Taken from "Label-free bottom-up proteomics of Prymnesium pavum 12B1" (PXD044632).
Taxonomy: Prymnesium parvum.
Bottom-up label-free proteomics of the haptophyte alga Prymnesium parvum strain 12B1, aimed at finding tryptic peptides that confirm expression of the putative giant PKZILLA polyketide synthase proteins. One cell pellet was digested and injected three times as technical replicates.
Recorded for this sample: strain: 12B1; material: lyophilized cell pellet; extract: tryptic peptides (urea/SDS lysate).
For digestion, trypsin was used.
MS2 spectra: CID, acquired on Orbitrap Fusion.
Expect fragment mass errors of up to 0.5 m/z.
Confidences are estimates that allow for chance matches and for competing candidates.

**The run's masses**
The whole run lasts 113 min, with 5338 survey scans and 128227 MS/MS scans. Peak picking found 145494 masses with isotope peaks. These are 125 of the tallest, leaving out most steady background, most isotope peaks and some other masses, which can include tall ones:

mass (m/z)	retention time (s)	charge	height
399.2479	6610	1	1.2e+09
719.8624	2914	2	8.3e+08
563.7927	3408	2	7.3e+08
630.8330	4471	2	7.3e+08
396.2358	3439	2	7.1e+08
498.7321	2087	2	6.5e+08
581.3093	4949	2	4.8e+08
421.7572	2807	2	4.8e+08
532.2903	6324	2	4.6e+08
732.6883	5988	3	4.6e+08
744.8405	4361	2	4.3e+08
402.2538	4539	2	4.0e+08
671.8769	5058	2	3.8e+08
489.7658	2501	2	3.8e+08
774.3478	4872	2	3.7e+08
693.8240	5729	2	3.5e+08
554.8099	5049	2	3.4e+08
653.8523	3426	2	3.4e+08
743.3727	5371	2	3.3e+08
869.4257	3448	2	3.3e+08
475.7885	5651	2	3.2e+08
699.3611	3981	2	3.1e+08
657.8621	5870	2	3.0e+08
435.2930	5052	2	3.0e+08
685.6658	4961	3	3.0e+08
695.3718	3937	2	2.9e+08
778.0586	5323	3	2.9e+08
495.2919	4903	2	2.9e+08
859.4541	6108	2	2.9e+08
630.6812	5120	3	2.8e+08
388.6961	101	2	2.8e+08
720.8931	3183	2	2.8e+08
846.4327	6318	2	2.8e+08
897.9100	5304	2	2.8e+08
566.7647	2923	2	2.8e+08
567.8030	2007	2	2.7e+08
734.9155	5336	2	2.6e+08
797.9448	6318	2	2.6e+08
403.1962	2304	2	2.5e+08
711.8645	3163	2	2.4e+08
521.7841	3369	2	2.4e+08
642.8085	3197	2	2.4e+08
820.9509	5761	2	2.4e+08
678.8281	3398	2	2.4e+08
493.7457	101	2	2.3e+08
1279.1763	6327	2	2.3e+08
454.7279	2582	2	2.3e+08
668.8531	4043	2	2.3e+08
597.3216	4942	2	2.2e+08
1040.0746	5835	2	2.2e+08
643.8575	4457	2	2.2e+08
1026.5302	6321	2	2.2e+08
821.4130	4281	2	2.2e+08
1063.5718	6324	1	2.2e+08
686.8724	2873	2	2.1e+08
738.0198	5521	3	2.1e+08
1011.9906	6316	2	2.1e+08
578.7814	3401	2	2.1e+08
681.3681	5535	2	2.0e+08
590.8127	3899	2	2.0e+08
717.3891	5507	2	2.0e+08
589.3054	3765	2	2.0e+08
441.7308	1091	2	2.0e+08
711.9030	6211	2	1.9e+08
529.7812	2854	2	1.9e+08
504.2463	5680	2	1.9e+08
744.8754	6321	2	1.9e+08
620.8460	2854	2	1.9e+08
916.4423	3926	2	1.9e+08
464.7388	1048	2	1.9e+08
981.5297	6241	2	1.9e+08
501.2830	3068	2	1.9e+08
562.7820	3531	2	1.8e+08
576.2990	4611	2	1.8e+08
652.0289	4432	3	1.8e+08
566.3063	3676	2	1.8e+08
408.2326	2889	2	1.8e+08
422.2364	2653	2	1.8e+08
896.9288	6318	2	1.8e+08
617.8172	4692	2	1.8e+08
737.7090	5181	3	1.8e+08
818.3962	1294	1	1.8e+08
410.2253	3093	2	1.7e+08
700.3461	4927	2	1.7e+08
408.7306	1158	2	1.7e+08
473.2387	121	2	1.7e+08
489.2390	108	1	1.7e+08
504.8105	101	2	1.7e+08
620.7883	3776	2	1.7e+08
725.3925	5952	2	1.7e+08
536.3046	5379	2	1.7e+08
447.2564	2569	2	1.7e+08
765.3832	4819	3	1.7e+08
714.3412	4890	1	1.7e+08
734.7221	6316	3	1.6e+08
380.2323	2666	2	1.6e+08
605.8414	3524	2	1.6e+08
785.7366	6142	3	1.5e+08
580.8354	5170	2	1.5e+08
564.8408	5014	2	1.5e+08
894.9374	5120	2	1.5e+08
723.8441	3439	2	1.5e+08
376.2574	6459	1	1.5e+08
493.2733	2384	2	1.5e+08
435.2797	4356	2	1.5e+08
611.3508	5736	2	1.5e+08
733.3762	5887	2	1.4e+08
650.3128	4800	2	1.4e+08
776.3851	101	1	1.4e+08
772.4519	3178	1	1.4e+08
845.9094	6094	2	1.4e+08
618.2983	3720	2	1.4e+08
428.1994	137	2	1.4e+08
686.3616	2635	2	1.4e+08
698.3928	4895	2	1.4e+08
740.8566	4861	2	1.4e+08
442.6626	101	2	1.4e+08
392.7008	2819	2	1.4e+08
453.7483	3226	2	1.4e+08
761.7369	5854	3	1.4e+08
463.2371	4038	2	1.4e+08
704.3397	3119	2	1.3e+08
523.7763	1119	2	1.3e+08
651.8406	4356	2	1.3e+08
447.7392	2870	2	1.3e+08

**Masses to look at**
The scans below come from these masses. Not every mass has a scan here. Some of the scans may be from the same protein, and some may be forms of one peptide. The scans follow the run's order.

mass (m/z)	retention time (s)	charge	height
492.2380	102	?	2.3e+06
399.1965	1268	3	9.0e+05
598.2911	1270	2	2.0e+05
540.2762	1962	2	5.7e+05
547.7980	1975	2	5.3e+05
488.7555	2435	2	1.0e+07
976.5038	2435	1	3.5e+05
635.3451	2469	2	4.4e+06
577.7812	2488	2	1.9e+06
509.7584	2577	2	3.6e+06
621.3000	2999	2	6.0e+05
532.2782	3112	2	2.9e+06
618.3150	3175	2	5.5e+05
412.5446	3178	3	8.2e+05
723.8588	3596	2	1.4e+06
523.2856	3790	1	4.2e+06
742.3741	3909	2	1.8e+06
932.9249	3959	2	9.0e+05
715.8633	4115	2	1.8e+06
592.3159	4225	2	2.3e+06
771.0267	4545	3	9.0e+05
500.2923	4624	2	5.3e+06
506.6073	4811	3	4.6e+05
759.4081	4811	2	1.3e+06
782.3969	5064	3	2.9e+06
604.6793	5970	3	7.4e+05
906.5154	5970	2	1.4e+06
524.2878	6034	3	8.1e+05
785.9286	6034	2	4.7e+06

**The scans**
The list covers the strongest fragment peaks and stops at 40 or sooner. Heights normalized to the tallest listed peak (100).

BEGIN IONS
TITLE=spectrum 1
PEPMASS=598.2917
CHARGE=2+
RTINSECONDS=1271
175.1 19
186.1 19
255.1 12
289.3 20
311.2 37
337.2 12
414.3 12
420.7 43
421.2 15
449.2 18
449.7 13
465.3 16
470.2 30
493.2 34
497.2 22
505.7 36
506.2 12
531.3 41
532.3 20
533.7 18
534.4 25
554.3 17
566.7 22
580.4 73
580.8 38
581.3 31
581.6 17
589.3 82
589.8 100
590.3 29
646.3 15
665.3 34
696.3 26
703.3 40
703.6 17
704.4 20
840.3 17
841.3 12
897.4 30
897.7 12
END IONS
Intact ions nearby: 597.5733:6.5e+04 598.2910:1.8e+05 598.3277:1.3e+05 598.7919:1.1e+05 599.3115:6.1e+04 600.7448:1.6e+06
Fragment matches: {"y1": 175.1, "b2": 186.1, "y2": 289.3, "y7²⁺": 420.7, "y8²⁺": 449.2, "a5": 465.3, "b5": 493.2, "y9²⁺": 505.7, "y4": 531.3, "precursor-H2O²⁺": 589.3, "y5": 646.3, "b7": 665.3, "y6": 703.3, "y7": 840.3, "y8": 897.4}
Candidate: GQLGHGDLENR
Est. probability: 99%
From: Ras-GAP domain-containing protein (AB1Y20_012070, A0AB34IN32)

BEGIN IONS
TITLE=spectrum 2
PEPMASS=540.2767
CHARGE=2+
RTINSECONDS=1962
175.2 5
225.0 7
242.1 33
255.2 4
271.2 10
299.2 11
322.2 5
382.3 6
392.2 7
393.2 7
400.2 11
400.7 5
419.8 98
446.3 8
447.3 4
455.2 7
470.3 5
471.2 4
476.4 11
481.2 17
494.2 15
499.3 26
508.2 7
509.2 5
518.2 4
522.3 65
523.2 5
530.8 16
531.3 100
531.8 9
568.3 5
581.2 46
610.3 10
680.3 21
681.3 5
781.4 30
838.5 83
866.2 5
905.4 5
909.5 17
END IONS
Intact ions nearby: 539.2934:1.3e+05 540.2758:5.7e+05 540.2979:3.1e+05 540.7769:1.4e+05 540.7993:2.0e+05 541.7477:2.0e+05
Fragment matches: {"y1": 175.2, "a4": 271.2, "b4": 299.2, "y2": 322.2, "b5-H2O": 382.3, "y3": 393.2, "b5": 400.2, "y9-H2O²⁺": 446.3, "y9²⁺": 455.2, "b6-H2O": 481.2, "y4": 494.2, "b6": 499.3, "precursor-H2O²⁺": 531.3, "b7-H2O": 568.3, "y5": 581.2, "y6": 680.3, "y6 M+1": 681.3, "y7": 781.4, "b10": 905.4, "y9": 909.5}
Candidate: GIGATVSTAM(ox)R
Est. probability: 95%
From: Acyl-coenzyme A dehydrogenase (AB1Y20_016890, A0AB34I9C9)

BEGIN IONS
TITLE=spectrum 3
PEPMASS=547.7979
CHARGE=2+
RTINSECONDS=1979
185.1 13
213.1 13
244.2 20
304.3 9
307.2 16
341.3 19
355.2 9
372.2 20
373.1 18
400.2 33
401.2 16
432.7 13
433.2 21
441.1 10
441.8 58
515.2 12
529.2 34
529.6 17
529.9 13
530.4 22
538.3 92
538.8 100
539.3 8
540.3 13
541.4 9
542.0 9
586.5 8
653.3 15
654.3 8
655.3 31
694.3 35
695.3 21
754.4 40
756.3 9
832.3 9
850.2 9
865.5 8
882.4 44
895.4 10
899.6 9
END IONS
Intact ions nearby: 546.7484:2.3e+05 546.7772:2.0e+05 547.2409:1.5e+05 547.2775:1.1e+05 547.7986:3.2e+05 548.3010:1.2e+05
Fragment matches: {"a2": 185.1, "b2": 213.1, "y2": 304.3, "b3": 341.3, "y3": 441.1, "y7²⁺": 441.8, "precursor-H2O²⁺": 538.8, "y4": 540.3, "y5": 655.3, "y6": 754.4, "y7": 882.4}
Candidate: LVQVDVHER
Est. probability: 99%
From: Acyl-coenzyme A dehydrogenase (AB1Y20_016890, A0AB34I9C9)

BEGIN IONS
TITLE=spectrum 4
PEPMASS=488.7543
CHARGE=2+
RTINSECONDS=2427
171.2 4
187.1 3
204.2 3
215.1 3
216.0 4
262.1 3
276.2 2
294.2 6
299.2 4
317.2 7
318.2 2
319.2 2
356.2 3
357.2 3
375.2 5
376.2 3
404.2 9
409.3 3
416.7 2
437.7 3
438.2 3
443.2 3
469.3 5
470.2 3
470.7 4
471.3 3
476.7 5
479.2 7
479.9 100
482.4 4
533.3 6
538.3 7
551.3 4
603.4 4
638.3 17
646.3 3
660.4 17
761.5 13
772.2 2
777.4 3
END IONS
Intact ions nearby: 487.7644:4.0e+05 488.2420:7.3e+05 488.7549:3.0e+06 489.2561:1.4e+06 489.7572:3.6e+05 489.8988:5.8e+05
Fragment matches: {"b3": 216.0, "y2": 262.1, "b4-H2O": 299.2, "b4": 317.2, "b5-H2O": 356.2, "y3": 375.2, "y8²⁺": 416.7, "b6-H2O": 469.3, "precursor-H2O²⁺": 479.9, "y5": 603.4, "y6": 660.4, "y7": 761.5}
Candidate: SGATGIDLSR
Est. probability: 99%
From: Ras-GAP domain-containing protein (AB1Y20_012070, A0AB34IN32)

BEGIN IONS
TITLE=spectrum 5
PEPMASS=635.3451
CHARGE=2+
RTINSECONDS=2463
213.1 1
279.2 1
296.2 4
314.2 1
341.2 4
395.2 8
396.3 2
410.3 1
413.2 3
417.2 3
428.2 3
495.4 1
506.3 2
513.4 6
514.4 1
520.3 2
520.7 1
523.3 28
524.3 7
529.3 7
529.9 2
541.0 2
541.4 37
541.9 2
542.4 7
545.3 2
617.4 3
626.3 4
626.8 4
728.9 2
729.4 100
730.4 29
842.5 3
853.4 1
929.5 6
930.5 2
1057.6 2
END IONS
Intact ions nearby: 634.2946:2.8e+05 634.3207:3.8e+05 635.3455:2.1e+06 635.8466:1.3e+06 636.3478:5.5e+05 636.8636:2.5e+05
Fragment matches: {"b3": 341.2, "y4": 417.2, "b4": 428.2, "a5": 513.4, "b5-H2O": 523.3, "y11²⁺": 529.3, "b5": 541.4, "precursor-H2O²⁺": 626.3, "y8": 729.4, "y8 M+1": 730.4, "y9": 842.5, "b9": 853.4, "y10": 929.5, "y10 M+1": 930.5}
Candidate: LVQSLPSGAGGQR
Est. probability: 99%
From: Acyl-coenzyme A dehydrogenase (AB1Y20_016890, A0AB34I9C9)

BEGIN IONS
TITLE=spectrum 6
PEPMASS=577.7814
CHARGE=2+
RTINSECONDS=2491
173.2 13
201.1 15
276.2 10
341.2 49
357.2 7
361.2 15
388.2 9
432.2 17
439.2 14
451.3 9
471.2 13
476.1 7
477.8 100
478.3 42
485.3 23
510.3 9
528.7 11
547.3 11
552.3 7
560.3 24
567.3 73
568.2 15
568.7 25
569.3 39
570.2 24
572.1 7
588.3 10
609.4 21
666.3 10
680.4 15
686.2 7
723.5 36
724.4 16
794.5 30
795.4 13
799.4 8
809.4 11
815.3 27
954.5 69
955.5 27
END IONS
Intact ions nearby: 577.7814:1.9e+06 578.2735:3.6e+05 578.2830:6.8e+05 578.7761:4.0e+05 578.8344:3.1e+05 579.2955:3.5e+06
Fragment matches: {"a2": 173.2, "b2": 201.1, "y2": 276.2, "b3": 361.2, "b4": 432.2, "y3": 439.2, "b5-H2O": 471.2, "y9²⁺": 477.8, "y4": 510.3, "y5": 567.3, "y5 M+1": 568.2, "precursor-H2O²⁺": 569.3, "b6": 588.3, "y6": 666.3, "y7": 723.5, "y7 M+1": 724.4, "y8": 794.5, "y8 M+1": 795.4, "y9": 954.5, "y9 M+1": 955.5}
Candidate: TVC(cam)AGVGAYTR
Est. probability: 99%
From: Acyl-coenzyme A dehydrogenase (AB1Y20_016890, A0AB34I9C9)

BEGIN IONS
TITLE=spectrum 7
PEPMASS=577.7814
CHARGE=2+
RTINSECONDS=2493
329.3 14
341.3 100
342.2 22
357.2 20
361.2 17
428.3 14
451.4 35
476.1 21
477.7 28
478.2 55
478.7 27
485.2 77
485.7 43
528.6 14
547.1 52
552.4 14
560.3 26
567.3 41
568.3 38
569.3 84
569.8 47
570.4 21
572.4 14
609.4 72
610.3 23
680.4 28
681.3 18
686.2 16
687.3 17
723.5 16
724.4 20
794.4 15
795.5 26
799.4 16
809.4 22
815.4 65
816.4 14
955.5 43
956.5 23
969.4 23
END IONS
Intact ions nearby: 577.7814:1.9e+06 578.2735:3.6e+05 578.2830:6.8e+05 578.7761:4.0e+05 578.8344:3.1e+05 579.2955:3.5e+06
Same precursor as scan 6 and at about the same time. Recurring here: scan 6's b3, y5, y7, y8 and y9²⁺.
Fragment matches: {"b3": 361.2, "y9²⁺": 478.2, "y5": 567.3, "y7": 723.5, "y8": 794.4}
Candidate: TVC(cam)AGVGAYTR
Est. probability: 90%
From: Acyl-coenzyme A dehydrogenase (AB1Y20_016890, A0AB34I9C9)

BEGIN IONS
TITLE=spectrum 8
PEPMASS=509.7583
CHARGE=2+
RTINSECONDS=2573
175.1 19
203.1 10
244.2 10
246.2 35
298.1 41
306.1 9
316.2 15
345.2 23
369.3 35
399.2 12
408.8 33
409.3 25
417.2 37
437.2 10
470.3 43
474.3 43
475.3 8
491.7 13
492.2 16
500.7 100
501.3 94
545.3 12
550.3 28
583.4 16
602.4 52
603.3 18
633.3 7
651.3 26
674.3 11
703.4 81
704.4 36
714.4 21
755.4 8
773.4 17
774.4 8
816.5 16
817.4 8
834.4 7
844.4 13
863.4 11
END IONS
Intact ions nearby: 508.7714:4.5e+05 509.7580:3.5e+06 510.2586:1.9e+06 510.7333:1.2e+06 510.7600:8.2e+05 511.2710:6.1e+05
Fragment matches: {"y1": 175.1, "b2": 203.1, "y2": 246.2, "b3-H2O": 298.1, "b3": 316.2, "y3": 345.2, "b4-H2O": 399.2, "y7²⁺": 408.8, "b4": 417.2, "y4": 474.3, "y4 M+1": 475.3, "precursor-H2O²⁺": 500.7, "b5": 545.3, "y5": 602.4, "y5 M+1": 603.3, "b6": 674.3, "y6": 703.4, "y6 M+1": 704.4, "b7-H2O": 755.4, "b7": 773.4, "b7 M+1": 774.4, "y7": 816.5, "y7 M+1": 817.4, "b8": 844.4}
Candidate: DSLTQEVAR
Est. probability: 99%
From: Acyl-coenzyme A dehydrogenase (AB1Y20_016890, A0AB34I9C9)

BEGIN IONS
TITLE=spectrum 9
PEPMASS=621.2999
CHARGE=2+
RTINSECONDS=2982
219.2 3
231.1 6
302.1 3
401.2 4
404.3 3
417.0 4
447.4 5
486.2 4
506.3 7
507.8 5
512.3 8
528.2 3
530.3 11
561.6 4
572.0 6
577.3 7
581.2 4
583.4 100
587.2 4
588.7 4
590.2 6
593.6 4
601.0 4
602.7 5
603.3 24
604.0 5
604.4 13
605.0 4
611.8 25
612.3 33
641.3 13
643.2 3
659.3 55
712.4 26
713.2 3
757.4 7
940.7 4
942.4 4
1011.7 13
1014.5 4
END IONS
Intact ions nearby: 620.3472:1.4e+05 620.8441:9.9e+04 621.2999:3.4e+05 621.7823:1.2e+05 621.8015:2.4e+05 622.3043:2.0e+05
Fragment matches: {"b2": 231.1, "b3": 302.1, "y4": 486.2, "y9²⁺": 506.3, "b5-H2O": 512.3, "b5": 530.3, "y5": 583.4, "precursor-H2O²⁺": 612.3, "b6-H2O": 641.3, "b6": 659.3, "y6": 712.4, "y9": 1011.7}
Candidate: TEADLEPPVDR
Est. probability: 99%
From: Ras-GAP domain-containing protein (AB1Y20_012070, A0AB34IN32)

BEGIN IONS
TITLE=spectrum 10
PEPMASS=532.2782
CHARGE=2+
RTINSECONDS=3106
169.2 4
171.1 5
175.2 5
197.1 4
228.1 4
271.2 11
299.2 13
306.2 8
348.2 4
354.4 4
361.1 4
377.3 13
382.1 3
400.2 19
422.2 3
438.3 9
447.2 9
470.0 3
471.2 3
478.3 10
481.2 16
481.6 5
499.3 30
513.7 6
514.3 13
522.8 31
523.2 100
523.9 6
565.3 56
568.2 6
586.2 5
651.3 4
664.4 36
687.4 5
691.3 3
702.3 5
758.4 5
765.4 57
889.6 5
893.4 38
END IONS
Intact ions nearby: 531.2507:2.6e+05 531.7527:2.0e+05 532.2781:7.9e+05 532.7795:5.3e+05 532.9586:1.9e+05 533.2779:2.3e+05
Relative to scan 2, this peptide measures about 16.00 Da lighter. Shared peaks include that scan's b4, b5, b6 and y1. Moved by the same mass: scan 2's y2 to 306.2, y3 to 377.3, y4 to 478.3, y5 to 565.3, y6 to 664.4.
Fragment matches: {"b2": 171.1, "y1": 175.2, "b3": 228.1, "a4": 271.2, "b4": 299.2, "y2": 306.2, "y3": 377.3, "b5": 400.2, "y9-H2O²⁺": 438.3, "y9²⁺": 447.2, "y4": 478.3, "b6-H2O": 481.2, "b6": 499.3, "precursor-H2O²⁺": 523.2, "y5": 565.3, "b7-H2O": 568.2, "b7": 586.2, "y6": 664.4, "b8": 687.4, "b9": 758.4, "y7": 765.4, "y9": 893.4}
Candidate: GIGATVSTAMR
Est. probability: 99%
From: Acyl-coenzyme A dehydrogenase (AB1Y20_016890, A0AB34I9C9)

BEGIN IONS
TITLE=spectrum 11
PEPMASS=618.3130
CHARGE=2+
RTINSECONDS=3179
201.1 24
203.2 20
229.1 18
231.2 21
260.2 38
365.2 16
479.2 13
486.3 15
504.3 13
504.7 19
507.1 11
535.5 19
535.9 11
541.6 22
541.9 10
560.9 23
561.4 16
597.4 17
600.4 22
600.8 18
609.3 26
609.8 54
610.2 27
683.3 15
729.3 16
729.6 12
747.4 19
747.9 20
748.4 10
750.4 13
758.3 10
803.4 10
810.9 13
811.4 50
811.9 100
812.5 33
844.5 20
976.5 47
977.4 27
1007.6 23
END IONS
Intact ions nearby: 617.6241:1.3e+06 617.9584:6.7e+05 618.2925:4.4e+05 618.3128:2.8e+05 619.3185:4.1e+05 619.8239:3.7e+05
Fragment matches: {"a2": 201.1, "b2": 229.1, "y2": 260.2, "y6²⁺": 365.2, "a4": 479.2, "y4": 486.3, "y8²⁺": 504.3, "b4": 507.1, "y9²⁺": 560.9, "precursor-H2O²⁺": 609.8, "y6": 729.3, "b6": 750.4, "y7": 844.5, "b8": 976.5, "b8 M+1": 977.4, "y8": 1007.6}
Candidate: DLYDSRPELK
Est. probability: 90%
From: Ras-GAP domain-containing protein (AB1Y20_012070, A0AB34IN32)

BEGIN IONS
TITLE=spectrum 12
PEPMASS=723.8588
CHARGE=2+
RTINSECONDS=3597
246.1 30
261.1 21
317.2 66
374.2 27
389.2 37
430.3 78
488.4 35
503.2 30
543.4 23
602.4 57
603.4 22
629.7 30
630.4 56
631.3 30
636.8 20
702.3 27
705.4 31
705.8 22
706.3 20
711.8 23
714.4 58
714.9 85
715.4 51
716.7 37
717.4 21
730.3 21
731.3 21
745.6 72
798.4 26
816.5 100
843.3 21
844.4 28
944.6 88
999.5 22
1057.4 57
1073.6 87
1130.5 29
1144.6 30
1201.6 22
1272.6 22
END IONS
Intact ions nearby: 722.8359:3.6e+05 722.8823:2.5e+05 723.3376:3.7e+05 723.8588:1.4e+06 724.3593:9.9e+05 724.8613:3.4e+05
Fragment matches: {"y2": 246.1, "y3": 317.2, "b4": 374.2, "y4": 430.3, "b5": 503.2, "y5": 543.4, "y12²⁺": 629.7, "y6": 630.4, "b7": 702.3, "precursor-H2O²⁺": 714.9, "y7": 745.6, "y8-H2O": 798.4, "y8": 816.5, "y9": 944.6, "b10-H2O": 999.5, "y10": 1073.6, "b11": 1130.5, "y11": 1144.6, "b12": 1201.6, "b13": 1272.6}
Candidate: STNAEQADSILAAR
Est. probability: 99%
From: Calponin-homology (CH) domain-containing protein (AB1Y20_004954, A0AB34J560)

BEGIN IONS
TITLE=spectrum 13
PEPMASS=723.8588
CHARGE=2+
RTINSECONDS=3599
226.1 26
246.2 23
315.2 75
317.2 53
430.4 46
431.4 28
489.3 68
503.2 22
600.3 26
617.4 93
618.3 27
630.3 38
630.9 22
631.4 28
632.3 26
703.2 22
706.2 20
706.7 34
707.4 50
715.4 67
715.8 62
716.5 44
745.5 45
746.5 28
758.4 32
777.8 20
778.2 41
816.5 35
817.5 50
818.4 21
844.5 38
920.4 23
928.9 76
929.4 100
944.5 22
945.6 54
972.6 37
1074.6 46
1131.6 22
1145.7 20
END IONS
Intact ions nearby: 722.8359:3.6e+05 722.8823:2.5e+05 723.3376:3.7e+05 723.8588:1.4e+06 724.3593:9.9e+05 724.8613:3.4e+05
The same precursor as scan 12 and at about the same time. Recurring here: scan 12's b5, y2, y3, y4, y7, y8 and y9.
Fragment matches: {"y2": 246.2, "y3": 317.2, "y4": 430.4, "b5": 503.2, "y6 or y12²⁺": 630.3, "precursor-NH3²⁺": 715.8, "y7": 745.5, "y7 M+1": 746.5, "y8": 816.5, "b8": 817.5, "b8 M+1": 818.4, "y9": 944.5}
Candidate: STNAEQADSILAAR
Est. probability: 99%
From: Calponin-homology (CH) domain-containing protein (AB1Y20_004954, A0AB34J560)

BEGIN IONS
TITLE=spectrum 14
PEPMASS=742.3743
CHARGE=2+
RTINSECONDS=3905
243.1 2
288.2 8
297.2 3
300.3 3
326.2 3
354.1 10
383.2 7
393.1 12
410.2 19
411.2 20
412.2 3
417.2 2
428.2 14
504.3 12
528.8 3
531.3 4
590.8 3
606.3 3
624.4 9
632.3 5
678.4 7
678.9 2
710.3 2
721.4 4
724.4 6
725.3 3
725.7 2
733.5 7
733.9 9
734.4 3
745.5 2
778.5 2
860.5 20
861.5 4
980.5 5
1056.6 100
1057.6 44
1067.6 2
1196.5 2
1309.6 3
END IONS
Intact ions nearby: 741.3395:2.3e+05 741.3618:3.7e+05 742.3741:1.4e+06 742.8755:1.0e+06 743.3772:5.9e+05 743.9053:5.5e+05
Fragment matches: {"b4": 243.1, "y2": 288.2, "b5": 300.3, "b6-H2O": 410.2, "b6-NH3": 411.2, "b6-NH3 M+1": 412.2, "y3": 417.2, "b6": 428.2, "y4": 504.3, "y9²⁺": 528.8, "b8-H2O": 606.3, "b8": 624.4, "y5": 632.3, "y13²⁺": 678.4, "b9-H2O": 721.4, "precursor-H2O²⁺": 733.5, "y6": 745.5, "y7": 860.5, "y7 M+1": 861.5, "b11": 980.5, "y9": 1056.6, "y9 M+1": 1057.6, "b12": 1067.6, "b13": 1196.5, "b14": 1309.6}
Candidate: GAGGGQPVDLQSELR
Est. probability: 99%
From: Ras-GAP domain-containing protein (AB1Y20_012070, A0AB34IN32)

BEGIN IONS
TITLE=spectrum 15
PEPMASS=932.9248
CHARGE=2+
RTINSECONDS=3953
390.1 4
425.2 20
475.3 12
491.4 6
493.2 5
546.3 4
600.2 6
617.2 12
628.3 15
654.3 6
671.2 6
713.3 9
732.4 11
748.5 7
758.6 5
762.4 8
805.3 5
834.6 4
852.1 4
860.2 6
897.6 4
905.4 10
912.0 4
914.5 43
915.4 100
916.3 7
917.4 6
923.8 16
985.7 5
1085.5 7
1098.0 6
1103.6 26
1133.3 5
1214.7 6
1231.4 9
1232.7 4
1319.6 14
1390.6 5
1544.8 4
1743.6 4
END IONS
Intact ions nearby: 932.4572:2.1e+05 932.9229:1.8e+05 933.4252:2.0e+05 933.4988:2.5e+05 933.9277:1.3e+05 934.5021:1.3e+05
Fragment matches: {"y4": 475.3, "a4": 493.2, "y5": 546.3, "y6-NH3": 600.2, "y6": 617.2, "y7": 732.4, "b6": 762.4, "precursor-H2O²⁺": 923.8, "y11-H2O": 1085.5, "y11": 1103.6, "b10": 1133.3, "y12-NH3": 1214.7, "y12 or b11-NH3": 1231.4, "b12": 1319.6, "b13": 1390.6, "b15-H2O": 1544.8}
Candidate: MMEELQGTNVDAATAQR
Est. probability: 90%
From: Ras-GAP domain-containing protein (AB1Y20_012070, A0AB34IN32)

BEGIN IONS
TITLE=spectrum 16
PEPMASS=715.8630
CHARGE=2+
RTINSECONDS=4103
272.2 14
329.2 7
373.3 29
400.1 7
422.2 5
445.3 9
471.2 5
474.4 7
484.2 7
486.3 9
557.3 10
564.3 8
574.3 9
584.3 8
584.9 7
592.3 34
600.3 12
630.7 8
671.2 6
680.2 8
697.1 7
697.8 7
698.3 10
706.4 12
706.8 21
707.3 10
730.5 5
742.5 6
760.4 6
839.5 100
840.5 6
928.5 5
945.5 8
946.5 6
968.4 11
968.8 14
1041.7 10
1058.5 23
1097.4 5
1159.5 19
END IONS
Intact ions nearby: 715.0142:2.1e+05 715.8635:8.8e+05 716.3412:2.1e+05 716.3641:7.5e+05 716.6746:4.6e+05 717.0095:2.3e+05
Fragment matches: {"y2": 272.2, "y3": 373.3, "b4-H2O": 445.3, "y4": 486.3, "y5": 557.3, "a5": 564.3, "b5-H2O": 574.3, "b5": 592.3, "precursor-H2O²⁺": 706.8, "y7": 742.5, "b7": 760.4, "y8": 839.5, "y8 M+1": 840.5, "b9-NH3": 928.5, "b9": 945.5, "b9 M+1": 946.5, "y9": 968.4, "b10": 1058.5, "b11": 1159.5}
Candidate: LGYEEPANALTPR
Est. probability: 99%
From: Ras-GAP domain-containing protein (AB1Y20_012070, A0AB34IN32)

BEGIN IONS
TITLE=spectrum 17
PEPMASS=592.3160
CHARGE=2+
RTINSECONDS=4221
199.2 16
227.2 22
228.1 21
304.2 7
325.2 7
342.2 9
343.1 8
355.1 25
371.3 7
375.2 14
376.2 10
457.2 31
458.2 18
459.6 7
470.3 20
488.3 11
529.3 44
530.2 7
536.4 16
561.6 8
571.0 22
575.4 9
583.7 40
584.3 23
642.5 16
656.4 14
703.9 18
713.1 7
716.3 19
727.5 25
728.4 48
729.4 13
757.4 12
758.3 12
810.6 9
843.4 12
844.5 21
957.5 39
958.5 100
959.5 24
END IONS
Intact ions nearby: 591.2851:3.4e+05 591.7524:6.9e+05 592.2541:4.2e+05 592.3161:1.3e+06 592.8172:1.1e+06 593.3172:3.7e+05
Fragment matches: {"a2": 199.2, "b2": 227.2, "y2": 304.2, "b3-NH3": 325.2, "b3": 342.2, "y3": 375.2, "b4": 457.2, "y4-H2O or y9-H2O²⁺": 470.3, "y4": 488.3, "precursor-H2O²⁺": 583.7, "y7": 727.5, "y9": 957.5}
Candidate: ILDDPAALAER
Est. probability: 99%
From: Ras-GAP domain-containing protein (AB1Y20_012070, A0AB34IN32)

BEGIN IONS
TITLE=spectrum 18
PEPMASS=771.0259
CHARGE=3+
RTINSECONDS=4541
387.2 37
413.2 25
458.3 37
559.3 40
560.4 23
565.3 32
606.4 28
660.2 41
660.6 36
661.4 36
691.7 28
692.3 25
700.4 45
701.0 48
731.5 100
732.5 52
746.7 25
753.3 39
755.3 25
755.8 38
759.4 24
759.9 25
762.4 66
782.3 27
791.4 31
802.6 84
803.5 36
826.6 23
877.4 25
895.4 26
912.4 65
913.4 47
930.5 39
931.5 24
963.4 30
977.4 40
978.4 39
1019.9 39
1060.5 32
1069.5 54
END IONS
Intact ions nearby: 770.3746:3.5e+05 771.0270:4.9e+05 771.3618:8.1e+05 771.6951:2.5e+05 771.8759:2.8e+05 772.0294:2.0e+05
Fragment matches: {"y3": 387.2, "y4": 458.3, "y5 or y11²⁺": 559.3, "y6": 660.2, "b13²⁺ or y14-H2O²⁺": 691.7, "y14²⁺": 700.4, "y7": 731.5, "y7 M+1": 732.5, "b14-H2O²⁺ or b14-NH3²⁺": 746.7, "b14²⁺": 755.3, "y8": 802.6, "y8 M+1": 803.5, "b16²⁺": 826.6, "b17²⁺": 877.4, "b8-NH3": 895.4, "b8": 912.4, "b8 M+1": 913.4, "y9": 930.5, "y9 M+1": 931.5, "b20²⁺": 1019.9}
Candidate: QDHEDSSLPADDAQAATTALVR
Est. probability: 90%
From: Ras-GAP domain-containing protein (AB1Y20_012070, A0AB34IN32)

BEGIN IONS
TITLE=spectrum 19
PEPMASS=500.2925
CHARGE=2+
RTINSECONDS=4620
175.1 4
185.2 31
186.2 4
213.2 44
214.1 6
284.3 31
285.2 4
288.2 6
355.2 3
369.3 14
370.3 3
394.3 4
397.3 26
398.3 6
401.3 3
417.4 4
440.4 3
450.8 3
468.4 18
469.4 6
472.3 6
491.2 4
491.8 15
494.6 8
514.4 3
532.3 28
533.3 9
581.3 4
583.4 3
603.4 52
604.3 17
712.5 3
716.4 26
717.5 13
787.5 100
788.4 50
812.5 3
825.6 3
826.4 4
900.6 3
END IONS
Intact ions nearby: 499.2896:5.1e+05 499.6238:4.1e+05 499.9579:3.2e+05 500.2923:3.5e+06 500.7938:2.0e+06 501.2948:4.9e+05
Fragment matches: {"y1": 175.1, "a2": 185.2, "b2": 213.2, "b3": 284.3, "y2": 288.2, "a4": 369.3, "y7²⁺": 394.3, "b4": 397.3, "b4 M+1": 398.3, "y3": 417.4, "a5": 440.4, "y8²⁺": 450.8, "b5": 468.4, "b5 M+1": 469.4, "y4-H2O": 514.4, "y4": 532.3, "y4 M+1": 533.3, "b6": 583.4, "y5": 603.4, "y5 M+1": 604.3, "b7": 712.5, "y6": 716.4, "y6 M+1": 717.5, "y7": 787.5, "y7 M+1": 788.4, "b8": 825.6, "y8": 900.6}
Candidate: VLALADELR
Est. probability: 99%
From: Acyl-coenzyme A dehydrogenase (AB1Y20_016890, A0AB34I9C9)

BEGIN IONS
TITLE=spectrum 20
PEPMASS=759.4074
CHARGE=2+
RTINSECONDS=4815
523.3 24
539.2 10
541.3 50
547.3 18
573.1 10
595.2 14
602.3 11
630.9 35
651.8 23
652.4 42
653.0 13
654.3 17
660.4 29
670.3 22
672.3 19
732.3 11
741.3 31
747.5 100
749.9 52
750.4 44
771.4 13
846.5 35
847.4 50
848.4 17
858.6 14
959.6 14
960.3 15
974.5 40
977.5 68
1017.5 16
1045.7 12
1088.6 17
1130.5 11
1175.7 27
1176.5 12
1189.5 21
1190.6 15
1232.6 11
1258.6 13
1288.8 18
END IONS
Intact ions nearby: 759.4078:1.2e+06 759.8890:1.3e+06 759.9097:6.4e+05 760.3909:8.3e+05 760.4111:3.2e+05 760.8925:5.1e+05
Fragment matches: {"b5-H2O": 541.3, "b6-H2O": 654.3, "y6": 660.4, "b6": 672.3, "y7": 747.5, "precursor-H2O²⁺": 749.9, "b7": 771.4, "y8": 846.5, "b8": 858.6, "y9": 959.6, "y10": 1088.6, "b11": 1130.5, "y11": 1175.7, "y11 M+1": 1176.5, "b12": 1258.6, "y12": 1288.8}
Candidate: TQLSELVSSNAQLK
Est. probability: 99%
From: Ras-GAP domain-containing protein (AB1Y20_012070, A0AB34IN32)

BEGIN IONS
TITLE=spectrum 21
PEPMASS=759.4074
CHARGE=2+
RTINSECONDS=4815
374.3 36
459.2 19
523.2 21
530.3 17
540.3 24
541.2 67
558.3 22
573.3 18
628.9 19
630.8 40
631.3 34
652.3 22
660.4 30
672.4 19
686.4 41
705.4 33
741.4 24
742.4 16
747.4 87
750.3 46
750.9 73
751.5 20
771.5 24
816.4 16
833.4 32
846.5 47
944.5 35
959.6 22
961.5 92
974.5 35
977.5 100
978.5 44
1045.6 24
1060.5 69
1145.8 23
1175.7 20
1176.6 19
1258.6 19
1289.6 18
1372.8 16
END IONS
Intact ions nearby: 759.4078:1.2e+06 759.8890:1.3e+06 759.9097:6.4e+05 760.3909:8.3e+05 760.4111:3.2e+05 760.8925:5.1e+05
The same precursor as scan 20 and at about the same time. Recurring here: that scan's b6, b7, b12, y6, y7, y8, y9 and y11.
Fragment matches: {"y7²⁺": 374.3, "y4": 459.2, "b5-H2O": 541.2, "y5": 573.3, "y6": 660.4, "b6": 672.4, "y7": 747.4, "precursor-H2O²⁺": 750.3, "b7": 771.5, "y8": 846.5, "y9": 959.6, "y11": 1175.7, "b12": 1258.6}
Candidate: TQLSELVSSNAQLK
Est. probability: 99%
From: Ras-GAP domain-containing protein (AB1Y20_012070, A0AB34IN32)

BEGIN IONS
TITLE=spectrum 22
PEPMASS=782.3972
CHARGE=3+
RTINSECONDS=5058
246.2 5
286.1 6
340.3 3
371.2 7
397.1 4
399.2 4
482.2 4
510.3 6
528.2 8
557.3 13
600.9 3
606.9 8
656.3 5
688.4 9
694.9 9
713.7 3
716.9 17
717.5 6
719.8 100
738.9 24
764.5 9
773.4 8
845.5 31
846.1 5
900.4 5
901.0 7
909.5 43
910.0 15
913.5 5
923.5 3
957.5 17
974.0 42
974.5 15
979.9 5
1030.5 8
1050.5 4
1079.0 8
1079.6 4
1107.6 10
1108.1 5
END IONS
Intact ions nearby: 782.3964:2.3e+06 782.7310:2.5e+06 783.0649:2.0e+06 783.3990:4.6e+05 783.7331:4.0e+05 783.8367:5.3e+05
Fragment matches: {"y2": 246.2, "b3": 286.1, "a4": 371.2, "b4": 399.2, "b5-H2O": 510.3, "b5": 528.2, "y10²⁺": 557.3, "b6": 656.3, "y12²⁺": 688.4, "b12²⁺": 694.9, "y13²⁺": 716.9, "y19³⁺": 719.8, "y20³⁺": 738.9, "y15²⁺": 845.5, "y16²⁺": 909.5, "b8": 913.5, "y9": 957.5, "y17²⁺": 974.0, "y18²⁺": 1030.5, "b19²⁺": 1050.5, "y19²⁺": 1079.0, "y20²⁺": 1107.6}
Candidate: MGPLEQQEGYVRPALLSTEAR
Est. probability: 99%
From: Acyl-coenzyme A dehydrogenase (AB1Y20_016890, A0AB34I9C9)

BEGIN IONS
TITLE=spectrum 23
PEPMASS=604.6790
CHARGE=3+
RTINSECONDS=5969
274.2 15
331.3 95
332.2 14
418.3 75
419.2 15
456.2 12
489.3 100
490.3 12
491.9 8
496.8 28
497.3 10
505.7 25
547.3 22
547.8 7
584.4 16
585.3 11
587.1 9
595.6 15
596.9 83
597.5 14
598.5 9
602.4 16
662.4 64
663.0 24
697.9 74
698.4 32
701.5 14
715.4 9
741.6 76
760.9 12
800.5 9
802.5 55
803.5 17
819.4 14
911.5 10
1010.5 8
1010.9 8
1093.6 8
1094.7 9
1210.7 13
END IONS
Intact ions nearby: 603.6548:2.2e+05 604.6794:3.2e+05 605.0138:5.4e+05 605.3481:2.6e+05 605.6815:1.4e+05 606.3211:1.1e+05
Fragment matches: {"y2": 274.2, "y3": 331.3, "y4": 418.3, "y4 M+1": 419.2, "b10²⁺": 456.2, "y5": 489.3, "y5 M+1": 490.3, "b11-H2O²⁺": 496.8, "b6": 497.3, "b11²⁺": 505.7, "b12-H2O²⁺": 547.3, "y6-H2O": 584.4, "b13-H2O²⁺": 596.9, "y6": 602.4, "b14²⁺": 662.4, "b15²⁺": 697.9, "y7": 701.5, "y15²⁺": 715.4, "b16²⁺": 741.6, "b17-H2O²⁺": 760.9, "y17²⁺": 800.5, "y8": 802.5, "y8 M+1": 803.5, "b18²⁺": 819.4, "b10": 911.5, "b11": 1010.5, "b12-H2O": 1093.6, "b13": 1210.7}
Candidate: VLGLGGAQNTVTVLASGVR
Est. probability: 99%
From: Ras-GAP domain-containing protein (AB1Y20_012070, A0AB34IN32)

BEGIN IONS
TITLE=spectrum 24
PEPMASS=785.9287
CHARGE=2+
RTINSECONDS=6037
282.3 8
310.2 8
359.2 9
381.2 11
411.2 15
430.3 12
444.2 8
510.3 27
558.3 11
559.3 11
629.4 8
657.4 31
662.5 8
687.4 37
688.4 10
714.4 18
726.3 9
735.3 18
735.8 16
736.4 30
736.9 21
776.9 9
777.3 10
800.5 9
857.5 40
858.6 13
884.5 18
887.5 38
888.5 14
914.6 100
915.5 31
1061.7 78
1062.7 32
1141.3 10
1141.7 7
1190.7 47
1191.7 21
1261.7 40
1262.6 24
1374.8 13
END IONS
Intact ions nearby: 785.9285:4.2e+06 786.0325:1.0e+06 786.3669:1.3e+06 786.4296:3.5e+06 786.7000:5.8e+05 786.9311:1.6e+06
Fragment matches: {"a3": 282.3, "b3": 310.2, "y3": 359.2, "b4": 381.2, "y4": 430.3, "b5": 510.3, "y5": 559.3, "a6": 629.4, "b6": 657.4, "y6": 687.4, "y6 M+1": 688.4, "b7": 714.4, "y14²⁺": 736.4, "precursor-H2O²⁺": 776.9, "y7": 800.5, "y8": 857.5, "y8 M+1": 858.6, "b9": 884.5, "y9": 914.6, "y9 M+1": 915.5, "y10": 1061.7, "y10 M+1": 1062.7, "b11": 1141.7, "y11": 1190.7, "y11 M+1": 1191.7, "y12": 1261.7, "y12 M+1": 1262.6, "y13": 1374.8}
Candidate: VPIAEFGGIQEALAR
Est. probability: 99%
From: Acyl-coenzyme A dehydrogenase (AB1Y20_016890, A0AB34I9C9)

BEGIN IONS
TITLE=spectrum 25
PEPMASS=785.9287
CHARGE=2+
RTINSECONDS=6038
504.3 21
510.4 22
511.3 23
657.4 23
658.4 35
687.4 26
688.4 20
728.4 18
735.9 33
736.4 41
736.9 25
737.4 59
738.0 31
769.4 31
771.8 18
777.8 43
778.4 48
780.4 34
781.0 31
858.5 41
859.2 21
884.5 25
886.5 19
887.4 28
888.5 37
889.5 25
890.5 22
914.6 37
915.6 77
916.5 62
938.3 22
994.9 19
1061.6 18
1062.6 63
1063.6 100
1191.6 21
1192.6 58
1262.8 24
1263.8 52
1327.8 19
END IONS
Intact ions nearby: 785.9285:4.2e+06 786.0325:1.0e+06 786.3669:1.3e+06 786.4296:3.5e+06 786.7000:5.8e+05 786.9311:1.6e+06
The same precursor as scan 24 and at about the same time. Shared peaks include that scan's b5, b6, b9, y6, y9, y10 and y14²⁺.
Fragment matches: {"b5": 510.4, "b6": 657.4, "y6": 687.4, "y14²⁺": 736.4, "precursor-NH3²⁺": 777.8, "b9": 884.5, "y9": 914.6, "y10": 1061.6}
Candidate: VPIAEFGGIQEALAR
Est. probability: 90%
From: Acyl-coenzyme A dehydrogenase (AB1Y20_016890, A0AB34I9C9)

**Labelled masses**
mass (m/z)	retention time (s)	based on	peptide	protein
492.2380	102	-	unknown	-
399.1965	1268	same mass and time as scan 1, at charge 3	GQLGHGDLENR	Ras-GAP domain-containing protein (A0AB34IN32)
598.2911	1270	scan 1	GQLGHGDLENR	Ras-GAP domain-containing protein (A0AB34IN32)
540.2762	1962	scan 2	GIGATVSTAM(ox)R	Acyl-coenzyme A dehydrogenase (A0AB34I9C9)
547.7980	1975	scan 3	LVQVDVHER	Acyl-coenzyme A dehydrogenase (A0AB34I9C9)
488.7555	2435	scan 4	SGATGIDLSR	Ras-GAP domain-containing protein (A0AB34IN32)
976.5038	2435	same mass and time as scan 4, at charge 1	SGATGIDLSR	Ras-GAP domain-containing protein (A0AB34IN32)
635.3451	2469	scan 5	LVQSLPSGAGGQR	Acyl-coenzyme A dehydrogenase (A0AB34I9C9)
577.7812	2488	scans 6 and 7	TVC(cam)AGVGAYTR	Acyl-coenzyme A dehydrogenase (A0AB34I9C9)
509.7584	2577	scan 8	DSLTQEVAR	Acyl-coenzyme A dehydrogenase (A0AB34I9C9)
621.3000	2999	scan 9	TEADLEPPVDR	Ras-GAP domain-containing protein (A0AB34IN32)
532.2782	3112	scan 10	GIGATVSTAMR	Acyl-coenzyme A dehydrogenase (A0AB34I9C9)
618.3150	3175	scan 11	DLYDSRPELK	Ras-GAP domain-containing protein (A0AB34IN32)
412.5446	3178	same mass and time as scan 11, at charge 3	DLYDSRPELK	Ras-GAP domain-containing protein (A0AB34IN32)
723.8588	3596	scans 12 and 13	STNAEQADSILAAR	Calponin-homology (CH) domain-containing protein (A0AB34J560)
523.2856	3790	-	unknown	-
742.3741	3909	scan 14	GAGGGQPVDLQSELR	Ras-GAP domain-containing protein (A0AB34IN32)
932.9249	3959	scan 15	MMEELQGTNVDAATAQR	Ras-GAP domain-containing protein (A0AB34IN32)
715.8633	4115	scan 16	LGYEEPANALTPR	Ras-GAP domain-containing protein (A0AB34IN32)
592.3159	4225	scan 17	ILDDPAALAER	Ras-GAP domain-containing protein (A0AB34IN32)
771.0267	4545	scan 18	QDHEDSSLPADDAQAATTALVR	Ras-GAP domain-containing protein (A0AB34IN32)
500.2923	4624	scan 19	VLALADELR	Acyl-coenzyme A dehydrogenase (A0AB34I9C9)
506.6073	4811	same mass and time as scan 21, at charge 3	TQLSELVSSNAQLK	Ras-GAP domain-containing protein (A0AB34IN32)
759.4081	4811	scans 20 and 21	TQLSELVSSNAQLK	Ras-GAP domain-containing protein (A0AB34IN32)
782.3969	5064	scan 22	MGPLEQQEGYVRPALLSTEAR	Acyl-coenzyme A dehydrogenase (A0AB34I9C9)
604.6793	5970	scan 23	VLGLGGAQNTVTVLASGVR	Ras-GAP domain-containing protein (A0AB34IN32)
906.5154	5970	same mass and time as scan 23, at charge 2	VLGLGGAQNTVTVLASGVR	Ras-GAP domain-containing protein (A0AB34IN32)
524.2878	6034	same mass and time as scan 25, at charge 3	VPIAEFGGIQEALAR	Acyl-coenzyme A dehydrogenase (A0AB34I9C9)
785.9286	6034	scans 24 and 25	VPIAEFGGIQEALAR	Acyl-coenzyme A dehydrogenase (A0AB34I9C9)

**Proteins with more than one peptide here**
- Scans 1, 4, 9, 11, 14, 15, 16, 17, 18, 20, 21 and 23: 11 peptides of Ras-GAP domain-containing protein (AB1Y20_012070, A0AB34IN32). These scans cover residues 120-130, 384-396, 465-486, 520-529, 541-559, 735-745, 882-909, 1441-1455 and 1712-1735 of its 1858 residues.
- Scans 2, 3, 5, 6, 7, 8, 10, 19, 22, 24 and 25: 8 peptides of Acyl-coenzyme A dehydrogenase (AB1Y20_016890, A0AB34I9C9). These scans cover residues 347-357, 364-378, 519-529, 663-671, 734-742 and 745-787 of its 793 residues.